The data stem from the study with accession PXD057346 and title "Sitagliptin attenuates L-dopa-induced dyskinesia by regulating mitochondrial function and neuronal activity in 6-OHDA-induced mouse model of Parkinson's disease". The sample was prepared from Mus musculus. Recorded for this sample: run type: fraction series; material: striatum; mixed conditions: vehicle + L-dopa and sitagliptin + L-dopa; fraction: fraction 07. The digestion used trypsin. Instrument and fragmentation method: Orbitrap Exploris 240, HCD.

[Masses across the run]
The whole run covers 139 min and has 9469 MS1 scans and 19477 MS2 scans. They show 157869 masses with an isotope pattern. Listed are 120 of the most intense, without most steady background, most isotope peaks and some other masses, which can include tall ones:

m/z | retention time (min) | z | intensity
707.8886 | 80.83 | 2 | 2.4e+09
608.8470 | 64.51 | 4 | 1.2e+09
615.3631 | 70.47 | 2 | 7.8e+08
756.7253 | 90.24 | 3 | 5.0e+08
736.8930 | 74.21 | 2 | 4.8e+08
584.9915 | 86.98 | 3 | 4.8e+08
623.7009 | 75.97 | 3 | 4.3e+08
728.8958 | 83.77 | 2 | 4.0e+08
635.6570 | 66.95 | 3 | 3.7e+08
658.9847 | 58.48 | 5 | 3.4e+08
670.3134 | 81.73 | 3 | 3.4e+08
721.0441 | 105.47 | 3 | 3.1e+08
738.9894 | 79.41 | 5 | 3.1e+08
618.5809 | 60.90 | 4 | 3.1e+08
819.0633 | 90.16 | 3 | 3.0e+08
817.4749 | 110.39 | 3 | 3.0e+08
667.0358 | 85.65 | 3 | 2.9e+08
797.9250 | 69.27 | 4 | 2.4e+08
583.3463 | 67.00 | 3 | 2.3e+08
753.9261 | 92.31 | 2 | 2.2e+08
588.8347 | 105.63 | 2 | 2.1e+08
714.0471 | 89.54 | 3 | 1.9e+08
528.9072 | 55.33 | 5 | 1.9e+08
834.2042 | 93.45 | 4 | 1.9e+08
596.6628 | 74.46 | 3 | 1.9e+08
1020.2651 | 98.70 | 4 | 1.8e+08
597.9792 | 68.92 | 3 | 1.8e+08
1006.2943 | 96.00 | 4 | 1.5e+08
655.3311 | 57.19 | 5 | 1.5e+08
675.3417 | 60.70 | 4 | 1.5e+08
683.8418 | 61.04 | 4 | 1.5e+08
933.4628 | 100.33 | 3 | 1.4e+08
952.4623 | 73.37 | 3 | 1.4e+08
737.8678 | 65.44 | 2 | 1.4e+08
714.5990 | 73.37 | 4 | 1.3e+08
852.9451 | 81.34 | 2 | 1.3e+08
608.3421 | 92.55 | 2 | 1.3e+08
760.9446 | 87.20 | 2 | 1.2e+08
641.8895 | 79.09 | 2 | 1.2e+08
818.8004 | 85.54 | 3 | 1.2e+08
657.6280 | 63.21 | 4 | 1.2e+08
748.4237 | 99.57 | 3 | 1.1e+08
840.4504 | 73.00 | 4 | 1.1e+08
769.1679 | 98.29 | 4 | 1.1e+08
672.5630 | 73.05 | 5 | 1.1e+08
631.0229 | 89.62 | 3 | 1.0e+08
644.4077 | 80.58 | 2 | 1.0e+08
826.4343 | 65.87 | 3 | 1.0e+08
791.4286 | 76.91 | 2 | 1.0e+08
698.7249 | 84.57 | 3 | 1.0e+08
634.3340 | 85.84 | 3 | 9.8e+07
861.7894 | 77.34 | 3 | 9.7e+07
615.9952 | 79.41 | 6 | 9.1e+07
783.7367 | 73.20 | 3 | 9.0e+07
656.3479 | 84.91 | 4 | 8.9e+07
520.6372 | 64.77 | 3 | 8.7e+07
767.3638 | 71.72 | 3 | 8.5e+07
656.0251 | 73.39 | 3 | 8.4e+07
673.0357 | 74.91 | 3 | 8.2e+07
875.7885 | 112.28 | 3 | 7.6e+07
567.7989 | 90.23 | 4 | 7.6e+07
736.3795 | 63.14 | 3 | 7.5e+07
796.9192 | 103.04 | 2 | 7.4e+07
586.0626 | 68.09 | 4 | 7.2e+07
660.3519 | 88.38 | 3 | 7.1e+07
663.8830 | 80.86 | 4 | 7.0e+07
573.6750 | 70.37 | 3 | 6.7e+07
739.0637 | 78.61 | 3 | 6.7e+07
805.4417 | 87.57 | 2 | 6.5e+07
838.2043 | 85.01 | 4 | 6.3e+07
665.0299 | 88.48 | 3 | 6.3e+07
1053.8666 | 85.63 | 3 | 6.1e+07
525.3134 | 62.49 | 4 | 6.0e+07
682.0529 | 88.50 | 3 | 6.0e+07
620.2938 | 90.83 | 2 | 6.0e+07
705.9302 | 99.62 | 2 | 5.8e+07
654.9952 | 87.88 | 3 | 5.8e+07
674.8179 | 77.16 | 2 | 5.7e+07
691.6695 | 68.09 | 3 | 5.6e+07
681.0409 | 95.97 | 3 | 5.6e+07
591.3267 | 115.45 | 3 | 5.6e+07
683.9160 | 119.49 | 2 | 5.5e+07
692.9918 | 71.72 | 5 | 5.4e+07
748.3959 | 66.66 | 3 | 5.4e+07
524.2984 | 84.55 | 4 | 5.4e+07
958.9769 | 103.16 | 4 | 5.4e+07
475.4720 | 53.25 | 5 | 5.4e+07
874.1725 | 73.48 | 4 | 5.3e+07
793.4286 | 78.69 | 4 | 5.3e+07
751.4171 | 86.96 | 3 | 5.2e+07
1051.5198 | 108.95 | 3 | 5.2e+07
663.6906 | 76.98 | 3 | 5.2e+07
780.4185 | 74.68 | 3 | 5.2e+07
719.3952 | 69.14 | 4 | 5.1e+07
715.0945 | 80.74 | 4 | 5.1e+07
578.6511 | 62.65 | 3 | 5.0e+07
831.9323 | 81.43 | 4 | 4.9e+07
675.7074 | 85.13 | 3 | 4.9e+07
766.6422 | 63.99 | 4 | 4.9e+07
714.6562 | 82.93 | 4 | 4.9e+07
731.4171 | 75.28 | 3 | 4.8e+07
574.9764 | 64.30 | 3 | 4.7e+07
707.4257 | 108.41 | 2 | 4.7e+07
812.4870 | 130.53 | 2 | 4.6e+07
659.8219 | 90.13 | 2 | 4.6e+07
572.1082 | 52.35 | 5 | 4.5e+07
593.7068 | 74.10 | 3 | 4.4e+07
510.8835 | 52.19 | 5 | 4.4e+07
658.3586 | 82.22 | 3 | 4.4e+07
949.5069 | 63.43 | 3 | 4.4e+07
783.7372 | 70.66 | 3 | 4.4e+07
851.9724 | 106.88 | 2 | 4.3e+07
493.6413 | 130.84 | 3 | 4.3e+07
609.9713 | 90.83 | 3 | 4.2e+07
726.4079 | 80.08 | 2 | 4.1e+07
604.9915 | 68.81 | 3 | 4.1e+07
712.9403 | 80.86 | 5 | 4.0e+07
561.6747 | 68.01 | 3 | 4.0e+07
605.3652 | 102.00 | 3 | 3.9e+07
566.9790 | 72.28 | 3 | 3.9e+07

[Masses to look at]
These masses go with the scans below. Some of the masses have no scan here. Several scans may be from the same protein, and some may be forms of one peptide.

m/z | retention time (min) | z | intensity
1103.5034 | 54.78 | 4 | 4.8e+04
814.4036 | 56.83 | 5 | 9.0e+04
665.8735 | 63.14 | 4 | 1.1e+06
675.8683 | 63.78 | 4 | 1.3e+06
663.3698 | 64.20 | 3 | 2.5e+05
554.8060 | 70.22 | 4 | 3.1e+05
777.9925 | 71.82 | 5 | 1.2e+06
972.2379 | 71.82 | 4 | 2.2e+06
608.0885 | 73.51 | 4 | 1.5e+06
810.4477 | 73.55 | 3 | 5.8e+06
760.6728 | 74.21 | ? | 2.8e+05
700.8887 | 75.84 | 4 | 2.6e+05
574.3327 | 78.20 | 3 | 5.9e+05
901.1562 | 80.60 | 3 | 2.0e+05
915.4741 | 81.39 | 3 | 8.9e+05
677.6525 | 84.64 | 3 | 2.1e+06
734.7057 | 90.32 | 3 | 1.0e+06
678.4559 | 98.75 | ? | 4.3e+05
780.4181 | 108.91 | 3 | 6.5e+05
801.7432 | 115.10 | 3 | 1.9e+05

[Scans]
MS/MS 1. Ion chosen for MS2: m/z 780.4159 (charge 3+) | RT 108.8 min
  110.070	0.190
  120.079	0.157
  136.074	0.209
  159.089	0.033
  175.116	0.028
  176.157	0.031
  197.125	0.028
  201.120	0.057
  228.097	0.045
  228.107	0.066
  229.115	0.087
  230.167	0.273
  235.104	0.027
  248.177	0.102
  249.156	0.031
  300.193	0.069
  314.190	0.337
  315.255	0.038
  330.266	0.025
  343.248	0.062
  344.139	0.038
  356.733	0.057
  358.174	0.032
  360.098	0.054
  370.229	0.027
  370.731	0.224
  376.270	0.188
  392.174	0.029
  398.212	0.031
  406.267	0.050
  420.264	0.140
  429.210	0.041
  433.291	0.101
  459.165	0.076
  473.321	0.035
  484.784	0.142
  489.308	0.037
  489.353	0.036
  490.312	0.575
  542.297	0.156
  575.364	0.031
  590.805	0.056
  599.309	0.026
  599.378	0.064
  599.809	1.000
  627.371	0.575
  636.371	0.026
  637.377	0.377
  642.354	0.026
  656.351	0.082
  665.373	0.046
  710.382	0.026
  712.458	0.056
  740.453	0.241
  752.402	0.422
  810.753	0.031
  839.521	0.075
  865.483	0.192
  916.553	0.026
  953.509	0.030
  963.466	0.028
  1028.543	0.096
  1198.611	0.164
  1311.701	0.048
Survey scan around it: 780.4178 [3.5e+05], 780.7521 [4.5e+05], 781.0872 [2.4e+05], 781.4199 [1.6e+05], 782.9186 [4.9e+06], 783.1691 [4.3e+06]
Ranking:
* [TMT6plex]-IFHIVEDDLYIDFGGK[TMT6plex]: very strong
Protein: Small ribosomal subunit protein bS1m (Mrps28, Q9CY16)
Assigned peaks:
599.809 b8++
490.312 y3
627.371 b3
752.402 y5
637.377 y4
314.190 b3++
230.167 tag ion
740.453 b4
370.731 b4++
136.074 immonium Y
865.483 y6
110.070 immonium H
376.270 y1
1198.611 b8
120.079 immonium F
542.297 b7++
484.784 b6++
420.264 b5++
433.291 y2
1028.543 y7
229.115 int VE
656.351 b9++
459.165 int VEDD
839.521 b5
599.378 a3
343.248 b1
201.120 int VE-CO
590.805 b8-H2O++
712.458 a4
360.098 int EDD
1311.701 b9
315.255 a1
344.139 int VED
398.212 int FHI
392.174 int DLY

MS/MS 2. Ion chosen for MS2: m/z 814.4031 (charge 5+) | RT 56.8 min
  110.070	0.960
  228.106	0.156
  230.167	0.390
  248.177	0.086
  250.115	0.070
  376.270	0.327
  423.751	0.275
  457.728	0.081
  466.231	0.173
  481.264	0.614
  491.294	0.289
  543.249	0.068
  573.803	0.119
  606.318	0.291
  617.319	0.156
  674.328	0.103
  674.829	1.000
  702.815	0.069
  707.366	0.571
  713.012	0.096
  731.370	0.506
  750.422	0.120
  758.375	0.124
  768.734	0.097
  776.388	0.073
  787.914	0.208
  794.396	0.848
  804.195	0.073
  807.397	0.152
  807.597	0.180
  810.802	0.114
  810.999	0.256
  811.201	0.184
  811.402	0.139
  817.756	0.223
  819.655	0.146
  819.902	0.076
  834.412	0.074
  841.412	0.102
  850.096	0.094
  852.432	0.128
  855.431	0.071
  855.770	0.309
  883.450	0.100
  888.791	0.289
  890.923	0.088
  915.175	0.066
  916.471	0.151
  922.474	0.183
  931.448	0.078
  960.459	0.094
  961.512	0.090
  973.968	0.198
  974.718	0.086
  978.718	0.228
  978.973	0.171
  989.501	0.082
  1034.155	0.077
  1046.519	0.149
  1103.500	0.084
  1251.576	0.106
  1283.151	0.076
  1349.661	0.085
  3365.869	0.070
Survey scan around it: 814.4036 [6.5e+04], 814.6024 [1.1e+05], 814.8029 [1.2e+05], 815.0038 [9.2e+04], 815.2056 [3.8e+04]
Ranking:
* [TMT6plex]-SGK[TMT6plex]DDANSDILEQDK[TMT6plex]FNVTAEGDHSTDDK[TMT6plex]: very strong
Protein: Ncoa7 protein (Ncoa7, B9EIW5)
Assigned peaks:
674.829 b9++
110.070 immonium H
794.396 y5
481.264 b5++
707.366 y4
731.370 b10++
230.167 tag ion
376.270 y1
855.770 b17+++
606.318 y3
491.294 y2
888.791 b18+++
423.751 b4++
810.999 parent-NH3^5
817.756 b16+++
787.914 b11++
973.968 b14++
811.201 parent-NH3^5 iso1
922.474 b19+++
466.231 y6++
617.319 b8++
1046.519 b23+++
811.402 parent-NH3^5 iso2
852.432 b12++
573.803 b7++
810.802 parent-H2O^5
768.734 b15+++
961.512 b5
1103.500 y8
931.448 y6
1283.151 b17++
776.388 y5-H2O
702.815 y11++
543.249 y8-H2O++

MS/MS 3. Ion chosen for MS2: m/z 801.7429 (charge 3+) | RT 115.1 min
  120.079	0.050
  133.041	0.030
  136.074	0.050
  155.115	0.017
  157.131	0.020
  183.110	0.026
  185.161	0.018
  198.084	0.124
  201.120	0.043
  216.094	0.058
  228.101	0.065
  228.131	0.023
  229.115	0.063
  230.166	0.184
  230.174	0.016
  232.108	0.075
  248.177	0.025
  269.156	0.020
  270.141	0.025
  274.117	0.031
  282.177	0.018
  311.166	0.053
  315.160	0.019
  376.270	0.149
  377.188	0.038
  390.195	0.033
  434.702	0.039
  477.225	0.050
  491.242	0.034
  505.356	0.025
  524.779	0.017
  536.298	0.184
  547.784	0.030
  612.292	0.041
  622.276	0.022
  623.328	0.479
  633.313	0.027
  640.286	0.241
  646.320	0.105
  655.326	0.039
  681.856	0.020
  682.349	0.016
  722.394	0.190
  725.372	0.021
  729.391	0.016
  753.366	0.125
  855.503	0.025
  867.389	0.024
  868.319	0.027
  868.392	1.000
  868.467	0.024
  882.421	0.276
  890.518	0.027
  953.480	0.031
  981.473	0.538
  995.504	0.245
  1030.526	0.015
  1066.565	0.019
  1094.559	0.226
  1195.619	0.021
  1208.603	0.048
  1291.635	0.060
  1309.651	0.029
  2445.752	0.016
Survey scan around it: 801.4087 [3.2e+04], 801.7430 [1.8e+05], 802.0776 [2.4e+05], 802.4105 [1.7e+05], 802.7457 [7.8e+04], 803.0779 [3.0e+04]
Ranking:
* [TMT6plex]-C[Carbamidomethyl]SYIDLLNTVIC[Carbamidomethyl]VSC[Carbamidomethyl]K[TMT6plex]: very strong
Protein: Netrin-G1 (Ntng1, Q8R4G0)
Assigned peaks:
868.392 b5
981.473 b6
623.328 y3
882.421 y5
995.504 y6
640.286 b3
1094.559 b7
722.394 y4
536.298 y2
230.166 tag ion
376.270 y1
753.366 b4
198.084 int NT-H2O
229.115 int ID
1291.635 b9-H2O
216.094 int NT
477.225 b2
136.074 immonium Y
1208.603 b8
201.120 int TV
612.292 a3
390.195 b1
274.117 int IC[Carbamidomethyl]
953.480 a6
133.041 immonium C(cam)
547.784 y7++
1309.651 b9
183.110 int TV-H2O
228.131 int LN
622.276 b3-H2O
1195.619 y8
725.372 a4
1066.565 a7
315.160 int NTV

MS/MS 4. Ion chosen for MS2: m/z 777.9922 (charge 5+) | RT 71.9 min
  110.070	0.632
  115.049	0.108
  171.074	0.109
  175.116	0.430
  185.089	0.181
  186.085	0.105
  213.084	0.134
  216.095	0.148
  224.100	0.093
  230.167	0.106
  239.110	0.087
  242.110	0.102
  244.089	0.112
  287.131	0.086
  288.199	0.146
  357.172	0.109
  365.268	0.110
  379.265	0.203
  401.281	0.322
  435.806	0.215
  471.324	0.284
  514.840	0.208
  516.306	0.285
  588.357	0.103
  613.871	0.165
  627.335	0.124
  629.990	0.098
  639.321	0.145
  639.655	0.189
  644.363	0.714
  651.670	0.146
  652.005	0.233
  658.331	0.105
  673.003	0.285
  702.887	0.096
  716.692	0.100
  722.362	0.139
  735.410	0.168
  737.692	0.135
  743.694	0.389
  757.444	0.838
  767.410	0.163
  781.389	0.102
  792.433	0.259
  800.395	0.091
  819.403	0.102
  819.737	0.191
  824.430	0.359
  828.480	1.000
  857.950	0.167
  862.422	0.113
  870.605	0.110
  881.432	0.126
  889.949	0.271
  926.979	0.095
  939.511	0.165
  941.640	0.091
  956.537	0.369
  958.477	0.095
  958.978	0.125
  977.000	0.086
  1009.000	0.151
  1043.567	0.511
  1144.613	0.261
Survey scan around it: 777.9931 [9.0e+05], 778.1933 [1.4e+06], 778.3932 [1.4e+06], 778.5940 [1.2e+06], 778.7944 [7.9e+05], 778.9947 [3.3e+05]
Ranking:
* [TMT6plex]-K[TMT6plex]AVLASM[Oxidation]DNENMHTPDIGGQGTTSQAIQDIIR: very strong
Protein: Isocitrate dehydrogenase [NAD] subunit gamma 1, mitochondrial (Idh3g, P70404)
Assigned peaks:
828.480 y7
757.444 y6
644.363 y5
110.070 immonium H
1043.567 y9
175.116 y1
743.694 b16+++
956.537 y8
824.430 b11++
401.281 y3
516.306 y4
673.003 b14+++
471.324 b5++
889.949 b12++
1144.613 y10
435.806 b4++
514.840 b6++
379.265 b3++
819.737 b19+++ iso1
639.655 b13+++ iso1
185.089 int PD-CO
939.511 y8-NH3
767.410 b10++
1009.000 b14++
216.095 int SQ
288.199 y2
639.321 b13+++
213.084 int PD
881.432 b12-NH3++
958.978 b13++ iso1
627.335 y5-NH3
244.089 int NE
870.605 b4
357.172 int IQD
115.049 int GG
230.167 tag ion
186.085 int GQ
588.357 b7++
819.403 b19+++
781.389 b17+++
702.887 b9++
958.477 b13++
800.395 b18+++
941.640 b5
239.110 int HT
287.131 int QGT

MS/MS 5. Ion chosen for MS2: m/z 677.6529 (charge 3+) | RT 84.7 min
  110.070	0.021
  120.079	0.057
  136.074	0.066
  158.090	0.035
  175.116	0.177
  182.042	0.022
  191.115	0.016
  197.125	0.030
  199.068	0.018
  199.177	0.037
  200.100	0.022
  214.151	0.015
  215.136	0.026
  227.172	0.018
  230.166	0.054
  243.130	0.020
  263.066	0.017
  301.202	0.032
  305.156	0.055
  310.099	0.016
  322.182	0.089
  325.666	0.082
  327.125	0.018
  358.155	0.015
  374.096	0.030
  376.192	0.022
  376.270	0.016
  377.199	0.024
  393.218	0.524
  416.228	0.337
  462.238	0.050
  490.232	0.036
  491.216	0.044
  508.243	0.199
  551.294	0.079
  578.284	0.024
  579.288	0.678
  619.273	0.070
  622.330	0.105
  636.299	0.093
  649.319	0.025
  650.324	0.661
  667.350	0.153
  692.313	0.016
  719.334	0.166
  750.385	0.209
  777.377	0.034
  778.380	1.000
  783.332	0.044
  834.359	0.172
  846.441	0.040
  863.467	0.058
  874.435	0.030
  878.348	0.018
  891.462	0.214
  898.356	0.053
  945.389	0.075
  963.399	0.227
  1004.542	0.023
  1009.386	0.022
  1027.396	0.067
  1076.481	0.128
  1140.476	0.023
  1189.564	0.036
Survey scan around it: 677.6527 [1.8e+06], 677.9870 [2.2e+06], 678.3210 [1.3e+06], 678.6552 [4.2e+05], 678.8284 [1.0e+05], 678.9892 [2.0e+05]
Ranking:
* [TMT6plex]-ADYAQLLEDM[Oxidation]QN[Deamidated]AFR: very strong
Protein: V-type proton ATPase catalytic subunit A (Atp6v1a, P50516)
Assigned peaks:
778.380 b5
579.288 b3
650.324 b4
393.218 y3
416.228 b2
963.399 y8-CH4SO
891.462 b6
750.385 a5
508.243 y4
175.116 y1
834.359 y7-CH4SO
719.334 y6-CH4SO
1076.481 y9-CH4SO
622.330 a4
636.299 y5
322.182 y2
551.294 a3
619.273 y5-NH3
1027.396 y8
136.074 immonium Y
863.467 a6
120.079 immonium F
305.156 y2-NH3
230.166 tag ion
898.356 y7
783.332 y6
491.216 y4-NH3
199.177 int LL-CO
1189.564 y10-CH4SO
490.232 y4-H2O
158.090 y1-NH3
301.202 b1
874.435 b6-NH3
215.136 int LE-CO
1004.542 b7
1140.476 y9
200.100 int AQ
376.192 y3-NH3
1009.386 y8-H2O
243.130 int LE
227.172 int LL
263.066 int DM[Oxidation]
358.155 int LED

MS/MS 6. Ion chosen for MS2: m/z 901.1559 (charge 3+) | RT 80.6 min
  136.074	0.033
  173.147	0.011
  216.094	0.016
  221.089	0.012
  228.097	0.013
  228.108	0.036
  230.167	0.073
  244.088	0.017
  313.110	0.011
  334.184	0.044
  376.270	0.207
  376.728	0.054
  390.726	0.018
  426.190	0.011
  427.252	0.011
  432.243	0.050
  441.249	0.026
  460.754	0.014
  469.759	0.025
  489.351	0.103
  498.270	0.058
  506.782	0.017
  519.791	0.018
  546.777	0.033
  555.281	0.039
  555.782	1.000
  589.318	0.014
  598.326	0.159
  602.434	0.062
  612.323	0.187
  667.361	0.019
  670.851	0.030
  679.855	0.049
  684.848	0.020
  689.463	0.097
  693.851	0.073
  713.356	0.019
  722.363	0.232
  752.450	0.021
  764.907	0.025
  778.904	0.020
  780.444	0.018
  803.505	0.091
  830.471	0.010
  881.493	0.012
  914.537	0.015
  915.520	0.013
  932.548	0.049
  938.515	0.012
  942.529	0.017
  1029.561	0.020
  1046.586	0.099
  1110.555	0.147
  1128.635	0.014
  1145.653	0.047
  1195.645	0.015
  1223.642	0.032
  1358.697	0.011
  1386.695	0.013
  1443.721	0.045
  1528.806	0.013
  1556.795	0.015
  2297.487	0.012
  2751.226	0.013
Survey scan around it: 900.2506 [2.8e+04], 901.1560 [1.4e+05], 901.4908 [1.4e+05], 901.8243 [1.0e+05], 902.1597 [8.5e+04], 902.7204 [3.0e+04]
Ranking:
* [TMT6plex]-VGSH[Carbamidomethyl]ITGGDIYGIVNENSLIK[TMT6plex]: moderate
Protein: V-type proton ATPase catalytic subunit A (Atp6v1a, P50516), if the peptide is right
Assigned peaks:
555.782 b9++
722.363 b12++
376.270 y1
612.323 b10++
1110.555 b9
489.351 y2
1046.586 y7
689.463 y4
803.505 y5
693.851 b11++
230.167 tag ion
602.434 y3
498.270 b8++
432.243 b6-H2O++
932.548 y6
1145.653 y8
1443.721 b12
334.184 b4++
546.777 b9-H2O++
136.074 immonium Y
1223.642 b10
441.249 b6++
469.759 b7++
752.450 a5
1029.561 y7-NH3
778.904 b13++
684.848 b11-H2O++
667.361 b4
713.356 b12-H2O++
780.444 b5
390.726 b5++
244.088 int NE
216.094 int TGG
914.537 y6-H2O
1195.645 a10
1556.795 b13
1128.635 y8-NH3
460.754 b7-H2O++
915.520 y6-NH3
1386.695 b11
1528.806 a13
881.493 b6
938.515 b7
221.089 int YG
1358.697 a11

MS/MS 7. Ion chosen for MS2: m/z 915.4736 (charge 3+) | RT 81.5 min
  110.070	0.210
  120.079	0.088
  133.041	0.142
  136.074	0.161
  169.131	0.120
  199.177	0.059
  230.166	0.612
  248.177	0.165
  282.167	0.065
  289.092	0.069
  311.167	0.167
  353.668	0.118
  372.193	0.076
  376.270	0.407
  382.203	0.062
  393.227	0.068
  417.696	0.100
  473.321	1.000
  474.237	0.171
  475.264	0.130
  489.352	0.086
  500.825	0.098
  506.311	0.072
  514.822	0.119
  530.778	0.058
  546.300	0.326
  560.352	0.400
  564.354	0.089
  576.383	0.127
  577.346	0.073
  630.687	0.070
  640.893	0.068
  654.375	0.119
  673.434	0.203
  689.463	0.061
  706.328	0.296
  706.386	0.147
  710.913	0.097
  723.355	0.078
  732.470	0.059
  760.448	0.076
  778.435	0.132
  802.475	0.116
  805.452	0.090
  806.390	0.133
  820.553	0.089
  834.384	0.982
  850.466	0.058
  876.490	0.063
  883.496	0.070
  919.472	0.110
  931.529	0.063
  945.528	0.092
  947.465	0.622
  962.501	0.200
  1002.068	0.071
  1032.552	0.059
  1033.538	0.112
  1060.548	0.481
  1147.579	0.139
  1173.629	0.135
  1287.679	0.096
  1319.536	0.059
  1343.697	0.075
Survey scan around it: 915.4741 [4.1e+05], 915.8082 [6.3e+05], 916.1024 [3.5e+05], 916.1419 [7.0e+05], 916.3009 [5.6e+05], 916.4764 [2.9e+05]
Ranking:
* [TMT6plex]-SASAC[Carbamidomethyl]QILINNPVNAC[Carbamidomethyl]ELSPK[TMT6plex]: very strong
Protein: Centriolar coiled-coil protein of 110 kDa (Ccp110, Q7TSH4)
Assigned peaks:
473.321 y2
834.384 b6
947.465 b7
230.166 tag ion
1060.548 b8
376.270 y1
560.352 y3
546.300 b4
706.328 b5
673.434 y4
962.501 y6
311.167 int NPV
133.041 immonium C(cam)
1147.579 y8
1173.629 b9
806.390 a6
475.264 b3
802.475 y5
1033.538 y7
919.472 a7
1287.679 b10
1343.697 y10
289.092 int C[Carbamidomethyl]Q
393.227 y5-NH3++
382.203 int PVNA
1032.552 a8

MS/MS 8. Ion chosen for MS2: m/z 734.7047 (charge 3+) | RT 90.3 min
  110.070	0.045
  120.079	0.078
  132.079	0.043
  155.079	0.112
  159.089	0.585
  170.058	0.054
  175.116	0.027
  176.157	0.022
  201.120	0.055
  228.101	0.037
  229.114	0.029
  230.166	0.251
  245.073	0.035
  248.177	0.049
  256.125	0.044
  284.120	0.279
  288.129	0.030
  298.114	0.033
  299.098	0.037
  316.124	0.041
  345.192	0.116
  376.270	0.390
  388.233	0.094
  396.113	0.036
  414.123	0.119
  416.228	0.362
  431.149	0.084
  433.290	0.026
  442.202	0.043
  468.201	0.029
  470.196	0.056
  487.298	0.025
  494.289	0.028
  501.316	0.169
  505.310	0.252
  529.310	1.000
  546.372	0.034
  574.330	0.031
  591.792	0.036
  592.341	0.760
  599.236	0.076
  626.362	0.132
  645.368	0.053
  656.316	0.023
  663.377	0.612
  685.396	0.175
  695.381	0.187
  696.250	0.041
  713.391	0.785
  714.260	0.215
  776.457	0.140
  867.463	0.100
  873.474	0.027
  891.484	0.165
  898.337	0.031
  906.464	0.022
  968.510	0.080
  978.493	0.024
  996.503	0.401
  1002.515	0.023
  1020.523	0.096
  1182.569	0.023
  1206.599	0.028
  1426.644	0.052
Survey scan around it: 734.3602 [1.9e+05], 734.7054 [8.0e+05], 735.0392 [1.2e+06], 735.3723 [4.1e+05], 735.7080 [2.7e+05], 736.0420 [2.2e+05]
Ranking:
* [TMT6plex]-DALPSPGEWEDLASEK[TMT6plex]: very strong
Protein: Ncoa7 protein (Ncoa7, B9EIW5)
Assigned peaks:
529.310 b3
713.391 b5
592.341 y3
663.377 y4
159.089 immonium W
996.503 b8
376.270 y1
416.228 b2
284.120 int PGE
505.310 y2
230.166 tag ion
714.260 int PGEWED
695.381 b5-H2O
685.396 a5
501.316 a3
891.484 y6
776.457 y5
626.362 b4
345.192 b1
155.079 int PG
867.463 b7
1020.523 y7
388.233 a2
431.149 int WED
968.510 a8
599.236 int PGEWE
470.196 int PGEW
201.120 int DL-CO
645.368 y4-H2O
1426.644 b11
316.124 int EW
245.073 int ED
298.114 int EW-H2O
574.330 y3-H2O
288.129 int EW-CO
229.114 int DL
468.201 int PSPGE
1206.599 y8
873.474 y6-H2O
487.298 y2-H2O
978.493 b8-H2O
1002.515 y7-H2O
1182.569 b9

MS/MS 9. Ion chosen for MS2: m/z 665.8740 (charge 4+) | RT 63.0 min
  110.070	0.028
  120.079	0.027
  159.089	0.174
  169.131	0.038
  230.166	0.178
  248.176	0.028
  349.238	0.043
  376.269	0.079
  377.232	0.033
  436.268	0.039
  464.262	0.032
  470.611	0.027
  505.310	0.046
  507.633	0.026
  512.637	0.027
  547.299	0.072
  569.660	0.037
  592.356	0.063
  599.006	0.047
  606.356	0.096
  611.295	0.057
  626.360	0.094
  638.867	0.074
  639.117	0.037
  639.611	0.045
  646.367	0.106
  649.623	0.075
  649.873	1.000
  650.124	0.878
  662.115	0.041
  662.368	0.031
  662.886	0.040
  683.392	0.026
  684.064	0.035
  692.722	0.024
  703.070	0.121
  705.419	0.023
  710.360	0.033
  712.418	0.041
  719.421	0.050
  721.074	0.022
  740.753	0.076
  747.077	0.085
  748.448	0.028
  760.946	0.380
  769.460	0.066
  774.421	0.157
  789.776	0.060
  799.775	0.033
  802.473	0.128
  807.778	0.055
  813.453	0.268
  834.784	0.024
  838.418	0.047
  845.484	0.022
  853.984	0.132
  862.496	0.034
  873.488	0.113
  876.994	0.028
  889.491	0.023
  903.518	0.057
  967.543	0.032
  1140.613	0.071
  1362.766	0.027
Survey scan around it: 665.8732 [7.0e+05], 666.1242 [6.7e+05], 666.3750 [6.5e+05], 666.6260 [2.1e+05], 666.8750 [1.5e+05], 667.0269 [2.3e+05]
Ranking:
* [TMT6plex]-FSM[Oxidation]VQVWPVRQVRPVTEK[TMT6plex]: very strong
Protein: V-type proton ATPase catalytic subunit A (Atp6v1a, P50516)
Assigned peaks:
649.873 parent-CH4SO++++
650.124 parent-CH4SO++++ iso1
760.946 y11-NH3++
230.166 tag ion
159.089 immonium W
774.421 b5-CH4SO
853.984 y12-NH3++
802.473 y5
873.488 b6-CH4SO
646.367 b4-CH4SO
606.356 y3
376.269 y1
547.299 b3-CH4SO
769.460 y11++
903.518 y13-NH3++
611.295 b3
838.418 b5
505.310 y2
349.238 a1
712.418 y10-NH3++
662.886 y9-NH3++
436.268 a2
684.064 y15+++
862.496 y12++
377.232 b1
710.360 b4
464.262 b2
967.543 y14-NH3++
120.079 immonium F
705.419 y4

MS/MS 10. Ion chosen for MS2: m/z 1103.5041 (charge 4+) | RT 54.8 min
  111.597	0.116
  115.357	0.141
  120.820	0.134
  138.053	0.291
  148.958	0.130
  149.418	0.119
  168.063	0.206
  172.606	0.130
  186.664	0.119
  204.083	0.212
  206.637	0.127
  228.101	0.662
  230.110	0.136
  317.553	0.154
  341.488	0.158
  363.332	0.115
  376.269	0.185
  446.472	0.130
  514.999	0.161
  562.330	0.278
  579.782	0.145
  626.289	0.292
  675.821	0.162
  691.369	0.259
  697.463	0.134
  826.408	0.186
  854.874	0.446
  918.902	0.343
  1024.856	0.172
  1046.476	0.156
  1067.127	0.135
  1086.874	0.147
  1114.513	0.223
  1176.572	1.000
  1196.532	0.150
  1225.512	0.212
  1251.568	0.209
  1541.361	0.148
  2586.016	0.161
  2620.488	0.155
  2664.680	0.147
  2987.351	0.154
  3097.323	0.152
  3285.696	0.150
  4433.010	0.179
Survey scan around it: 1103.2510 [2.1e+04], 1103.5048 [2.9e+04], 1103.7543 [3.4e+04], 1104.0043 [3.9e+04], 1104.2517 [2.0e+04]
Ranking:
* [TMT6plex]-N[Deamidated]GNPNVSSNHVNEDQPEAEEGITQENSIPSDSVEGEK[TMT6plex] picked at isotope +1: moderate
Protein: Ankyrin repeat and MYND domain-containing protein 2 (Ankmy2, Q3TPE9), if the peptide is right
Assigned peaks:
1176.572 y9
854.874 b14++
918.902 b15++
626.289 b10++
562.330 y3
691.369 y4
1114.513 b9
1251.568 b10
826.408 b6
376.269 y1
675.821 b11++
579.782 y9-H2O++

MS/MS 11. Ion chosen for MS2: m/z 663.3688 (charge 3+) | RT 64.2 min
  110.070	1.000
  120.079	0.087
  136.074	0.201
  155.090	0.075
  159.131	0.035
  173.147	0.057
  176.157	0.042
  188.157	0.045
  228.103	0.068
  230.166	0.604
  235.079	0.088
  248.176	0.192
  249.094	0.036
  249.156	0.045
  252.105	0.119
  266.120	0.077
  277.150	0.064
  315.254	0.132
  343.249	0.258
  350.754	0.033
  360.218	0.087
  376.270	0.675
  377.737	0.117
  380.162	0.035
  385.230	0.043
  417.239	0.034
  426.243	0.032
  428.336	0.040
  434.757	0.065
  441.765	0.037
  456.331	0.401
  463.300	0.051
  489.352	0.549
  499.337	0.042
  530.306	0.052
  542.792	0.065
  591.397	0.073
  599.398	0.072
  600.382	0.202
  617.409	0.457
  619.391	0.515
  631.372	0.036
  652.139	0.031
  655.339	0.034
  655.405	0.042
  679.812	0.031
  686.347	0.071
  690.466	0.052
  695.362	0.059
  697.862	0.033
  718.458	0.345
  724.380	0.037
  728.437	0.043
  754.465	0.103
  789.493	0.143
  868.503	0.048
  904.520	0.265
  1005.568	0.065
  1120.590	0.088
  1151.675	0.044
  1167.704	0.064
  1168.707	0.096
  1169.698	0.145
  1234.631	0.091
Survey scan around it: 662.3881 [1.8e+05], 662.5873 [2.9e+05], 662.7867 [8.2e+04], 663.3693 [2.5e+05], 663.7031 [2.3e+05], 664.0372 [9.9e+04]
Ranking:
* [TMT6plex]-LLYVADTN[Deamidated]NHQIK[TMT6plex]: very strong
Protein: NHL repeat-containing protein 2 (Nhlrc2, Q8BZW8)
Assigned peaks:
110.070 immonium H
376.270 y1
230.166 tag ion
489.352 y2
619.391 b3
617.409 y3
456.331 b2
718.458 b4
904.520 b6
343.249 b1
600.382 y3-NH3
136.074 immonium Y
789.493 b5
315.254 a1
252.105 int NH
377.737 y4++
754.465 y4
1234.631 b9
1120.590 b8
266.120 int HQ
591.397 a3
599.398 y3-H2O
686.347 b10++
1005.568 b7
542.792 y7++
434.757 y5++
277.150 int LY
690.466 a4
868.503 y5
249.156 int LY-CO
428.336 a2
380.162 int NHQ
426.243 y5-NH3++

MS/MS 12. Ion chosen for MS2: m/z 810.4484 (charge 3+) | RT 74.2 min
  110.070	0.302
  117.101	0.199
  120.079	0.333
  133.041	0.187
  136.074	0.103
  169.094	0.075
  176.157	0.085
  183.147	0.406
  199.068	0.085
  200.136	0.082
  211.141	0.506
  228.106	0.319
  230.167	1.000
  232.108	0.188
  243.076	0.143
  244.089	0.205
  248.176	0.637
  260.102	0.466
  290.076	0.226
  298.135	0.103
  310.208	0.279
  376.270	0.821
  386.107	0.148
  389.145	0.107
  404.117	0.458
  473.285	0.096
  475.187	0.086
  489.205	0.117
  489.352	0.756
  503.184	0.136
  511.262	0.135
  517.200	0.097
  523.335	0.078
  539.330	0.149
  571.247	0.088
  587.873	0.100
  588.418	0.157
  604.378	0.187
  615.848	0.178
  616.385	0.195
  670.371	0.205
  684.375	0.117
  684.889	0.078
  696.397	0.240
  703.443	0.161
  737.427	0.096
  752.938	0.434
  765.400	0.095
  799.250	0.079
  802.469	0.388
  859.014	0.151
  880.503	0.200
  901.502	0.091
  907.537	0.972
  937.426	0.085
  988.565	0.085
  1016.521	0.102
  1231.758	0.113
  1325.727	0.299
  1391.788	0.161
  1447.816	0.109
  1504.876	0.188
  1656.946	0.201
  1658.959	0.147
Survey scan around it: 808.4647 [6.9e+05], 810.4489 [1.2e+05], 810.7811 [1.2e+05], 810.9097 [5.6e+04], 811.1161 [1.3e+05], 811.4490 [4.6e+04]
Ranking:
* VC[Carbamidomethyl]ENIPIVLC[Carbamidomethyl]GNK[TMT6plex]VDIK[TMT6plex]: very strong
Protein: GTP-binding nuclear protein Ran (Ran, P62827)
Assigned peaks:
230.167 tag ion
907.537 y12++
376.270 y1
489.352 y2
260.102 b2
404.117 int C[Carbamidomethyl]EN
752.938 y9++
802.469 y10++
310.208 int PIV
696.397 y8++
616.385 y7++
1504.876 y9
232.108 a2
133.041 immonium C(cam)
604.378 y3
1391.788 y8
703.443 y4
859.014 y11++
386.107 int C[Carbamidomethyl]EN-H2O
503.184 b4
1231.758 y7
389.145 b3
587.873 y6++
517.200 int C[Carbamidomethyl]ENI
475.187 a4

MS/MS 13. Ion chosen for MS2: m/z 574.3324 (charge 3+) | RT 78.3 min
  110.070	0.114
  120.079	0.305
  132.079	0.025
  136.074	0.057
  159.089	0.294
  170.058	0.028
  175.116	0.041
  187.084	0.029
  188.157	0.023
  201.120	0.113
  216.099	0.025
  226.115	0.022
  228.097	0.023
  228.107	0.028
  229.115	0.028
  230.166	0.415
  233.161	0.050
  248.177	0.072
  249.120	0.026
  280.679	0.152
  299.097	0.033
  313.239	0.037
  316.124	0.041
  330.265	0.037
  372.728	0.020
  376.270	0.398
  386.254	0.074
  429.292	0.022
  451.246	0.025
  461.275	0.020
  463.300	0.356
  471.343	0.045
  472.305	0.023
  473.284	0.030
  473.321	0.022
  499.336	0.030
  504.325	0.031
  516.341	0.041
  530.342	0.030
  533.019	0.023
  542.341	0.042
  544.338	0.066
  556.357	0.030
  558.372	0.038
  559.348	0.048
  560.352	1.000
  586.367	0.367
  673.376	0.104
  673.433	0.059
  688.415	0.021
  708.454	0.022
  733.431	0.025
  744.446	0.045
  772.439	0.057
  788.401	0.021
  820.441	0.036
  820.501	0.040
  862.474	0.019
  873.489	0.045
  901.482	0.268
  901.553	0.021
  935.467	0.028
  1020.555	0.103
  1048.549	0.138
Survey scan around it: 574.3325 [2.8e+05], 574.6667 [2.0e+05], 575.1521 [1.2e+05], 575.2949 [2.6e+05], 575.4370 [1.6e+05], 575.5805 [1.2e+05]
Ranking:
* DIK[TMT6plex]WEFIPSK[TMT6plex]: very strong
Protein: V-type proton ATPase catalytic subunit A (Atp6v1a, P50516)
Assigned peaks:
560.352 y3
230.166 tag ion
376.270 y1
586.367 b3
463.300 y2
120.079 immonium F
159.089 immonium W
901.482 b5
280.679 y3++
1048.549 b6
201.120 a2
673.376 int K[TMT6plex]WE
1020.555 a6
544.338 int K[TMT6plex]W
673.433 y4
772.439 b4
471.343 int IK[TMT6plex]
744.446 a4
873.489 a5
542.341 y3-H2O
516.341 int K[TMT6plex]W-CO
316.124 int WE
820.501 y5
558.372 a3
820.441 int K[TMT6plex]WEF
229.115 b2
451.246 b5++

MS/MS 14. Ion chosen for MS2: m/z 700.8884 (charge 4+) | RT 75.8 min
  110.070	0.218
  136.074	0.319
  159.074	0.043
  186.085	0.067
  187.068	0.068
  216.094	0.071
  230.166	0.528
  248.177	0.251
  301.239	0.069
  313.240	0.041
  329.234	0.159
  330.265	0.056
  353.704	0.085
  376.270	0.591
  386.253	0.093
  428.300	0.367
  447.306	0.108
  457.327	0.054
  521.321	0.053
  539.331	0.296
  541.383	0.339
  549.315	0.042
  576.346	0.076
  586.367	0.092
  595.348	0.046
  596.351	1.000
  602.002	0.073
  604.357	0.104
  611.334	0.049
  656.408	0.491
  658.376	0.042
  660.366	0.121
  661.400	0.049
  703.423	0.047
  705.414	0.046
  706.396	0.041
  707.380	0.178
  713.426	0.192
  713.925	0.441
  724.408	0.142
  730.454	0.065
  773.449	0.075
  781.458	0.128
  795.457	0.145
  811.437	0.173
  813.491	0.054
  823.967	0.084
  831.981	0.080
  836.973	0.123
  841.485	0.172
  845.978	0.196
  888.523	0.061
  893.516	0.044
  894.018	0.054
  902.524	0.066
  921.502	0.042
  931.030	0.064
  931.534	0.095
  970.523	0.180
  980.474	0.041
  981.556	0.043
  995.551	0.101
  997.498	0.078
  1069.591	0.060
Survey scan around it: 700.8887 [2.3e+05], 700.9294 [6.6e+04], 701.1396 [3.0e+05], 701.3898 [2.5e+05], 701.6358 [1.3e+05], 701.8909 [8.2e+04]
Ranking:
* [TMT6plex]-VVIN[Deamidated]GQEVK[TMT6plex]YTLGESQGYK[TMT6plex]: very strong
Protein: Leukotriene A-4 hydrolase (Lta4h, P24527)
Assigned peaks:
596.351 y3
376.270 y1
230.166 tag ion
656.408 b4
713.925 b9++
428.300 b2
541.383 b3
136.074 immonium Y
539.331 y2
845.978 b11++
713.426 b5
970.523 b7
707.380 y4-NH3
811.437 y5
841.485 b6
329.234 b1
795.457 b10++
724.408 y4
836.973 b11-H2O++
995.551 b14++
931.534 b13++ iso1
586.367 int EVK[TMT6plex]
997.498 y7
216.094 int SQ
301.239 a1
187.068 int GE
186.085 int GQ
902.524 b12++
931.030 b13++
1069.591 b8
457.327 int VK[TMT6plex]
813.491 a6
894.018 b12-H2O++ iso1
521.321 y2-H2O
705.414 b9-NH3++
893.516 b12-H2O++
159.074 int GE-CO
980.474 y7-NH3
706.396 y4-H2O

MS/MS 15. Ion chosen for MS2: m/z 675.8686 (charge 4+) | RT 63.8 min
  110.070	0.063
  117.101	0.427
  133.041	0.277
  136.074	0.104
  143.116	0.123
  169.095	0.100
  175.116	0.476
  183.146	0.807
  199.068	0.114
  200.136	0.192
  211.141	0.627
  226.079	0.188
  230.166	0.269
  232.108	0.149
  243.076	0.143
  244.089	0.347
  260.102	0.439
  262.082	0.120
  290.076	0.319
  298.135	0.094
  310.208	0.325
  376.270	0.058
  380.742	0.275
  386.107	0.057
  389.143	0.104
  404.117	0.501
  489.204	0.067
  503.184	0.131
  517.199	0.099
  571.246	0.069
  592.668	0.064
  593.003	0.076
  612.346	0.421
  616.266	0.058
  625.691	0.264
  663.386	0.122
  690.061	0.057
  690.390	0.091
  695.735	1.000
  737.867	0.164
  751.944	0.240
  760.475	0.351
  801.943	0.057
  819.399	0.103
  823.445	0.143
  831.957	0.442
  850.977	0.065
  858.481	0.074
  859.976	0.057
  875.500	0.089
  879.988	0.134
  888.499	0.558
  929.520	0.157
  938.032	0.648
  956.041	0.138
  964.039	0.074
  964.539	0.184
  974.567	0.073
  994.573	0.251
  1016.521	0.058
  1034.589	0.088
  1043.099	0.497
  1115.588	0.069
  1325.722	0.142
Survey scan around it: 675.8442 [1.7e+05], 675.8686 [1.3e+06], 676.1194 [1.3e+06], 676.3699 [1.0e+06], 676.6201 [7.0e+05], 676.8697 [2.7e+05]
Compared with scan 12, the neutral mass is about 271.12 Da heavier. The peaks in common include scan 12's b2, b3 and b4. Moved by the same mass, divided by the ion's charge: that scan's y2 to 760.475 (y4 here), y3 to 875.500 (y5 here), y4 to 974.567 (y6 here), y7++ to 751.944 (y9++ here), y8++ to 831.957 (y10++ here).
Ranking:
* VC[Carbamidomethyl]ENIPIVLC[Carbamidomethyl]GNK[TMT6plex]VDIK[TMT6plex]DR: very strong
Protein: GTP-binding nuclear protein Ran (Ran, P62827)
Assigned peaks:
695.735 y14+++
183.146 int IP-CO
938.032 y12++
211.141 int IP
888.499 y11++
404.117 int C[Carbamidomethyl]EN
1043.099 y14++
175.116 y1
831.957 y10++
260.102 b2
760.475 y4
244.089 int EN
310.208 int PIV
290.076 int C[Carbamidomethyl]E
133.041 immonium C(cam)
380.742 y4++
230.166 tag ion
625.691 y12+++
994.573 y13++
751.944 y9++
226.079 int EN-H2O
929.520 y12-NH3++
232.108 a2
823.445 y10-NH3++
879.988 y11-NH3++
503.184 b4
663.386 y13+++
262.082 int C[Carbamidomethyl]E-CO
389.143 b3
517.199 int C[Carbamidomethyl]ENI
875.500 y5
1034.589 y14-NH3++
593.003 y11+++ iso1
858.481 y5-NH3
974.567 y6
592.668 y11+++
616.266 b5
386.107 int C[Carbamidomethyl]EN-H2O

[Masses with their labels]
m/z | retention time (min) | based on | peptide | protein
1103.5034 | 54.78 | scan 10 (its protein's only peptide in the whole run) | [TMT6plex]-N[Deamidated]GNPNVSSNHVNEDQPEAEEGITQENSIPSDSVEGEK[TMT6plex] picked at isotope +1 (uncertain) | Ankmy2, if the peptide is right (rests on one peptide)
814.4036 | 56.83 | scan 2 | [TMT6plex]-SGK[TMT6plex]DDANSDILEQDK[TMT6plex]FNVTAEGDHSTDDK[TMT6plex] | Ncoa7
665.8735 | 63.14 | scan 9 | [TMT6plex]-FSM[Oxidation]VQVWPVRQVRPVTEK[TMT6plex] | Atp6v1a
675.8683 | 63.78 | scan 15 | VC[Carbamidomethyl]ENIPIVLC[Carbamidomethyl]GNK[TMT6plex]VDIK[TMT6plex]DR | Ran
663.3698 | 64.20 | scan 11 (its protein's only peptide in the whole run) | [TMT6plex]-LLYVADTN[Deamidated]NHQIK[TMT6plex] | Nhlrc2 (rests on one peptide)
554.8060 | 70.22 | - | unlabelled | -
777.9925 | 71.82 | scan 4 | [TMT6plex]-K[TMT6plex]AVLASM[Oxidation]DNENMHTPDIGGQGTTSQAIQDIIR | Idh3g
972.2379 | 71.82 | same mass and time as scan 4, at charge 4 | [TMT6plex]-K[TMT6plex]AVLASM[Oxidation]DNENMHTPDIGGQGTTSQAIQDIIR | Idh3g
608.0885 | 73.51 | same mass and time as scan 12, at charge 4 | VC[Carbamidomethyl]ENIPIVLC[Carbamidomethyl]GNK[TMT6plex]VDIK[TMT6plex] | Ran
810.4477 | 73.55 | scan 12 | VC[Carbamidomethyl]ENIPIVLC[Carbamidomethyl]GNK[TMT6plex]VDIK[TMT6plex] | Ran
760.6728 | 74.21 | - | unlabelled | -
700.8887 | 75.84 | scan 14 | [TMT6plex]-VVIN[Deamidated]GQEVK[TMT6plex]YTLGESQGYK[TMT6plex] | Lta4h
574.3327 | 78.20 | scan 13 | DIK[TMT6plex]WEFIPSK[TMT6plex] | Atp6v1a
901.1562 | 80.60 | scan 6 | [TMT6plex]-VGSH[Carbamidomethyl]ITGGDIYGIVNENSLIK[TMT6plex] (uncertain) | Atp6v1a, if the peptide is right
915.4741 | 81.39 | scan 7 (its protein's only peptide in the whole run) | [TMT6plex]-SASAC[Carbamidomethyl]QILINNPVNAC[Carbamidomethyl]ELSPK[TMT6plex] | Ccp110 (rests on one peptide)
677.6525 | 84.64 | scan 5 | [TMT6plex]-ADYAQLLEDM[Oxidation]QN[Deamidated]AFR | Atp6v1a
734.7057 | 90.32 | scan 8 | [TMT6plex]-DALPSPGEWEDLASEK[TMT6plex] | Ncoa7
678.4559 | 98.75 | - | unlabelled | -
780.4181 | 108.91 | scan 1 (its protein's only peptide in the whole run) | [TMT6plex]-IFHIVEDDLYIDFGGK[TMT6plex] | Mrps28 (rests on one peptide)
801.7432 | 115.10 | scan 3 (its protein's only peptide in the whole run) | [TMT6plex]-C[Carbamidomethyl]SYIDLLNTVIC[Carbamidomethyl]VSC[Carbamidomethyl]K[TMT6plex] | Ntng1 (rests on one peptide)

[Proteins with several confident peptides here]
- Scans 2 and 8: 2 peptides of Ncoa7 protein (Ncoa7, B9EIW5). These scans cover residues 43-71 and 294-309 of its 932 residues.
- Scans 5, 9 and 13: 3 peptides of V-type proton ATPase catalytic subunit A (Atp6v1a, P50516). These scans cover residues 130-139, 203-220 and 599-613 of its 617 residues. Scan 6 may belong here too.
- Scans 12 and 15: 2 peptides of GTP-binding nuclear protein Ran (Ran, P62827). These scans cover residues 111-129 of its 216 residues.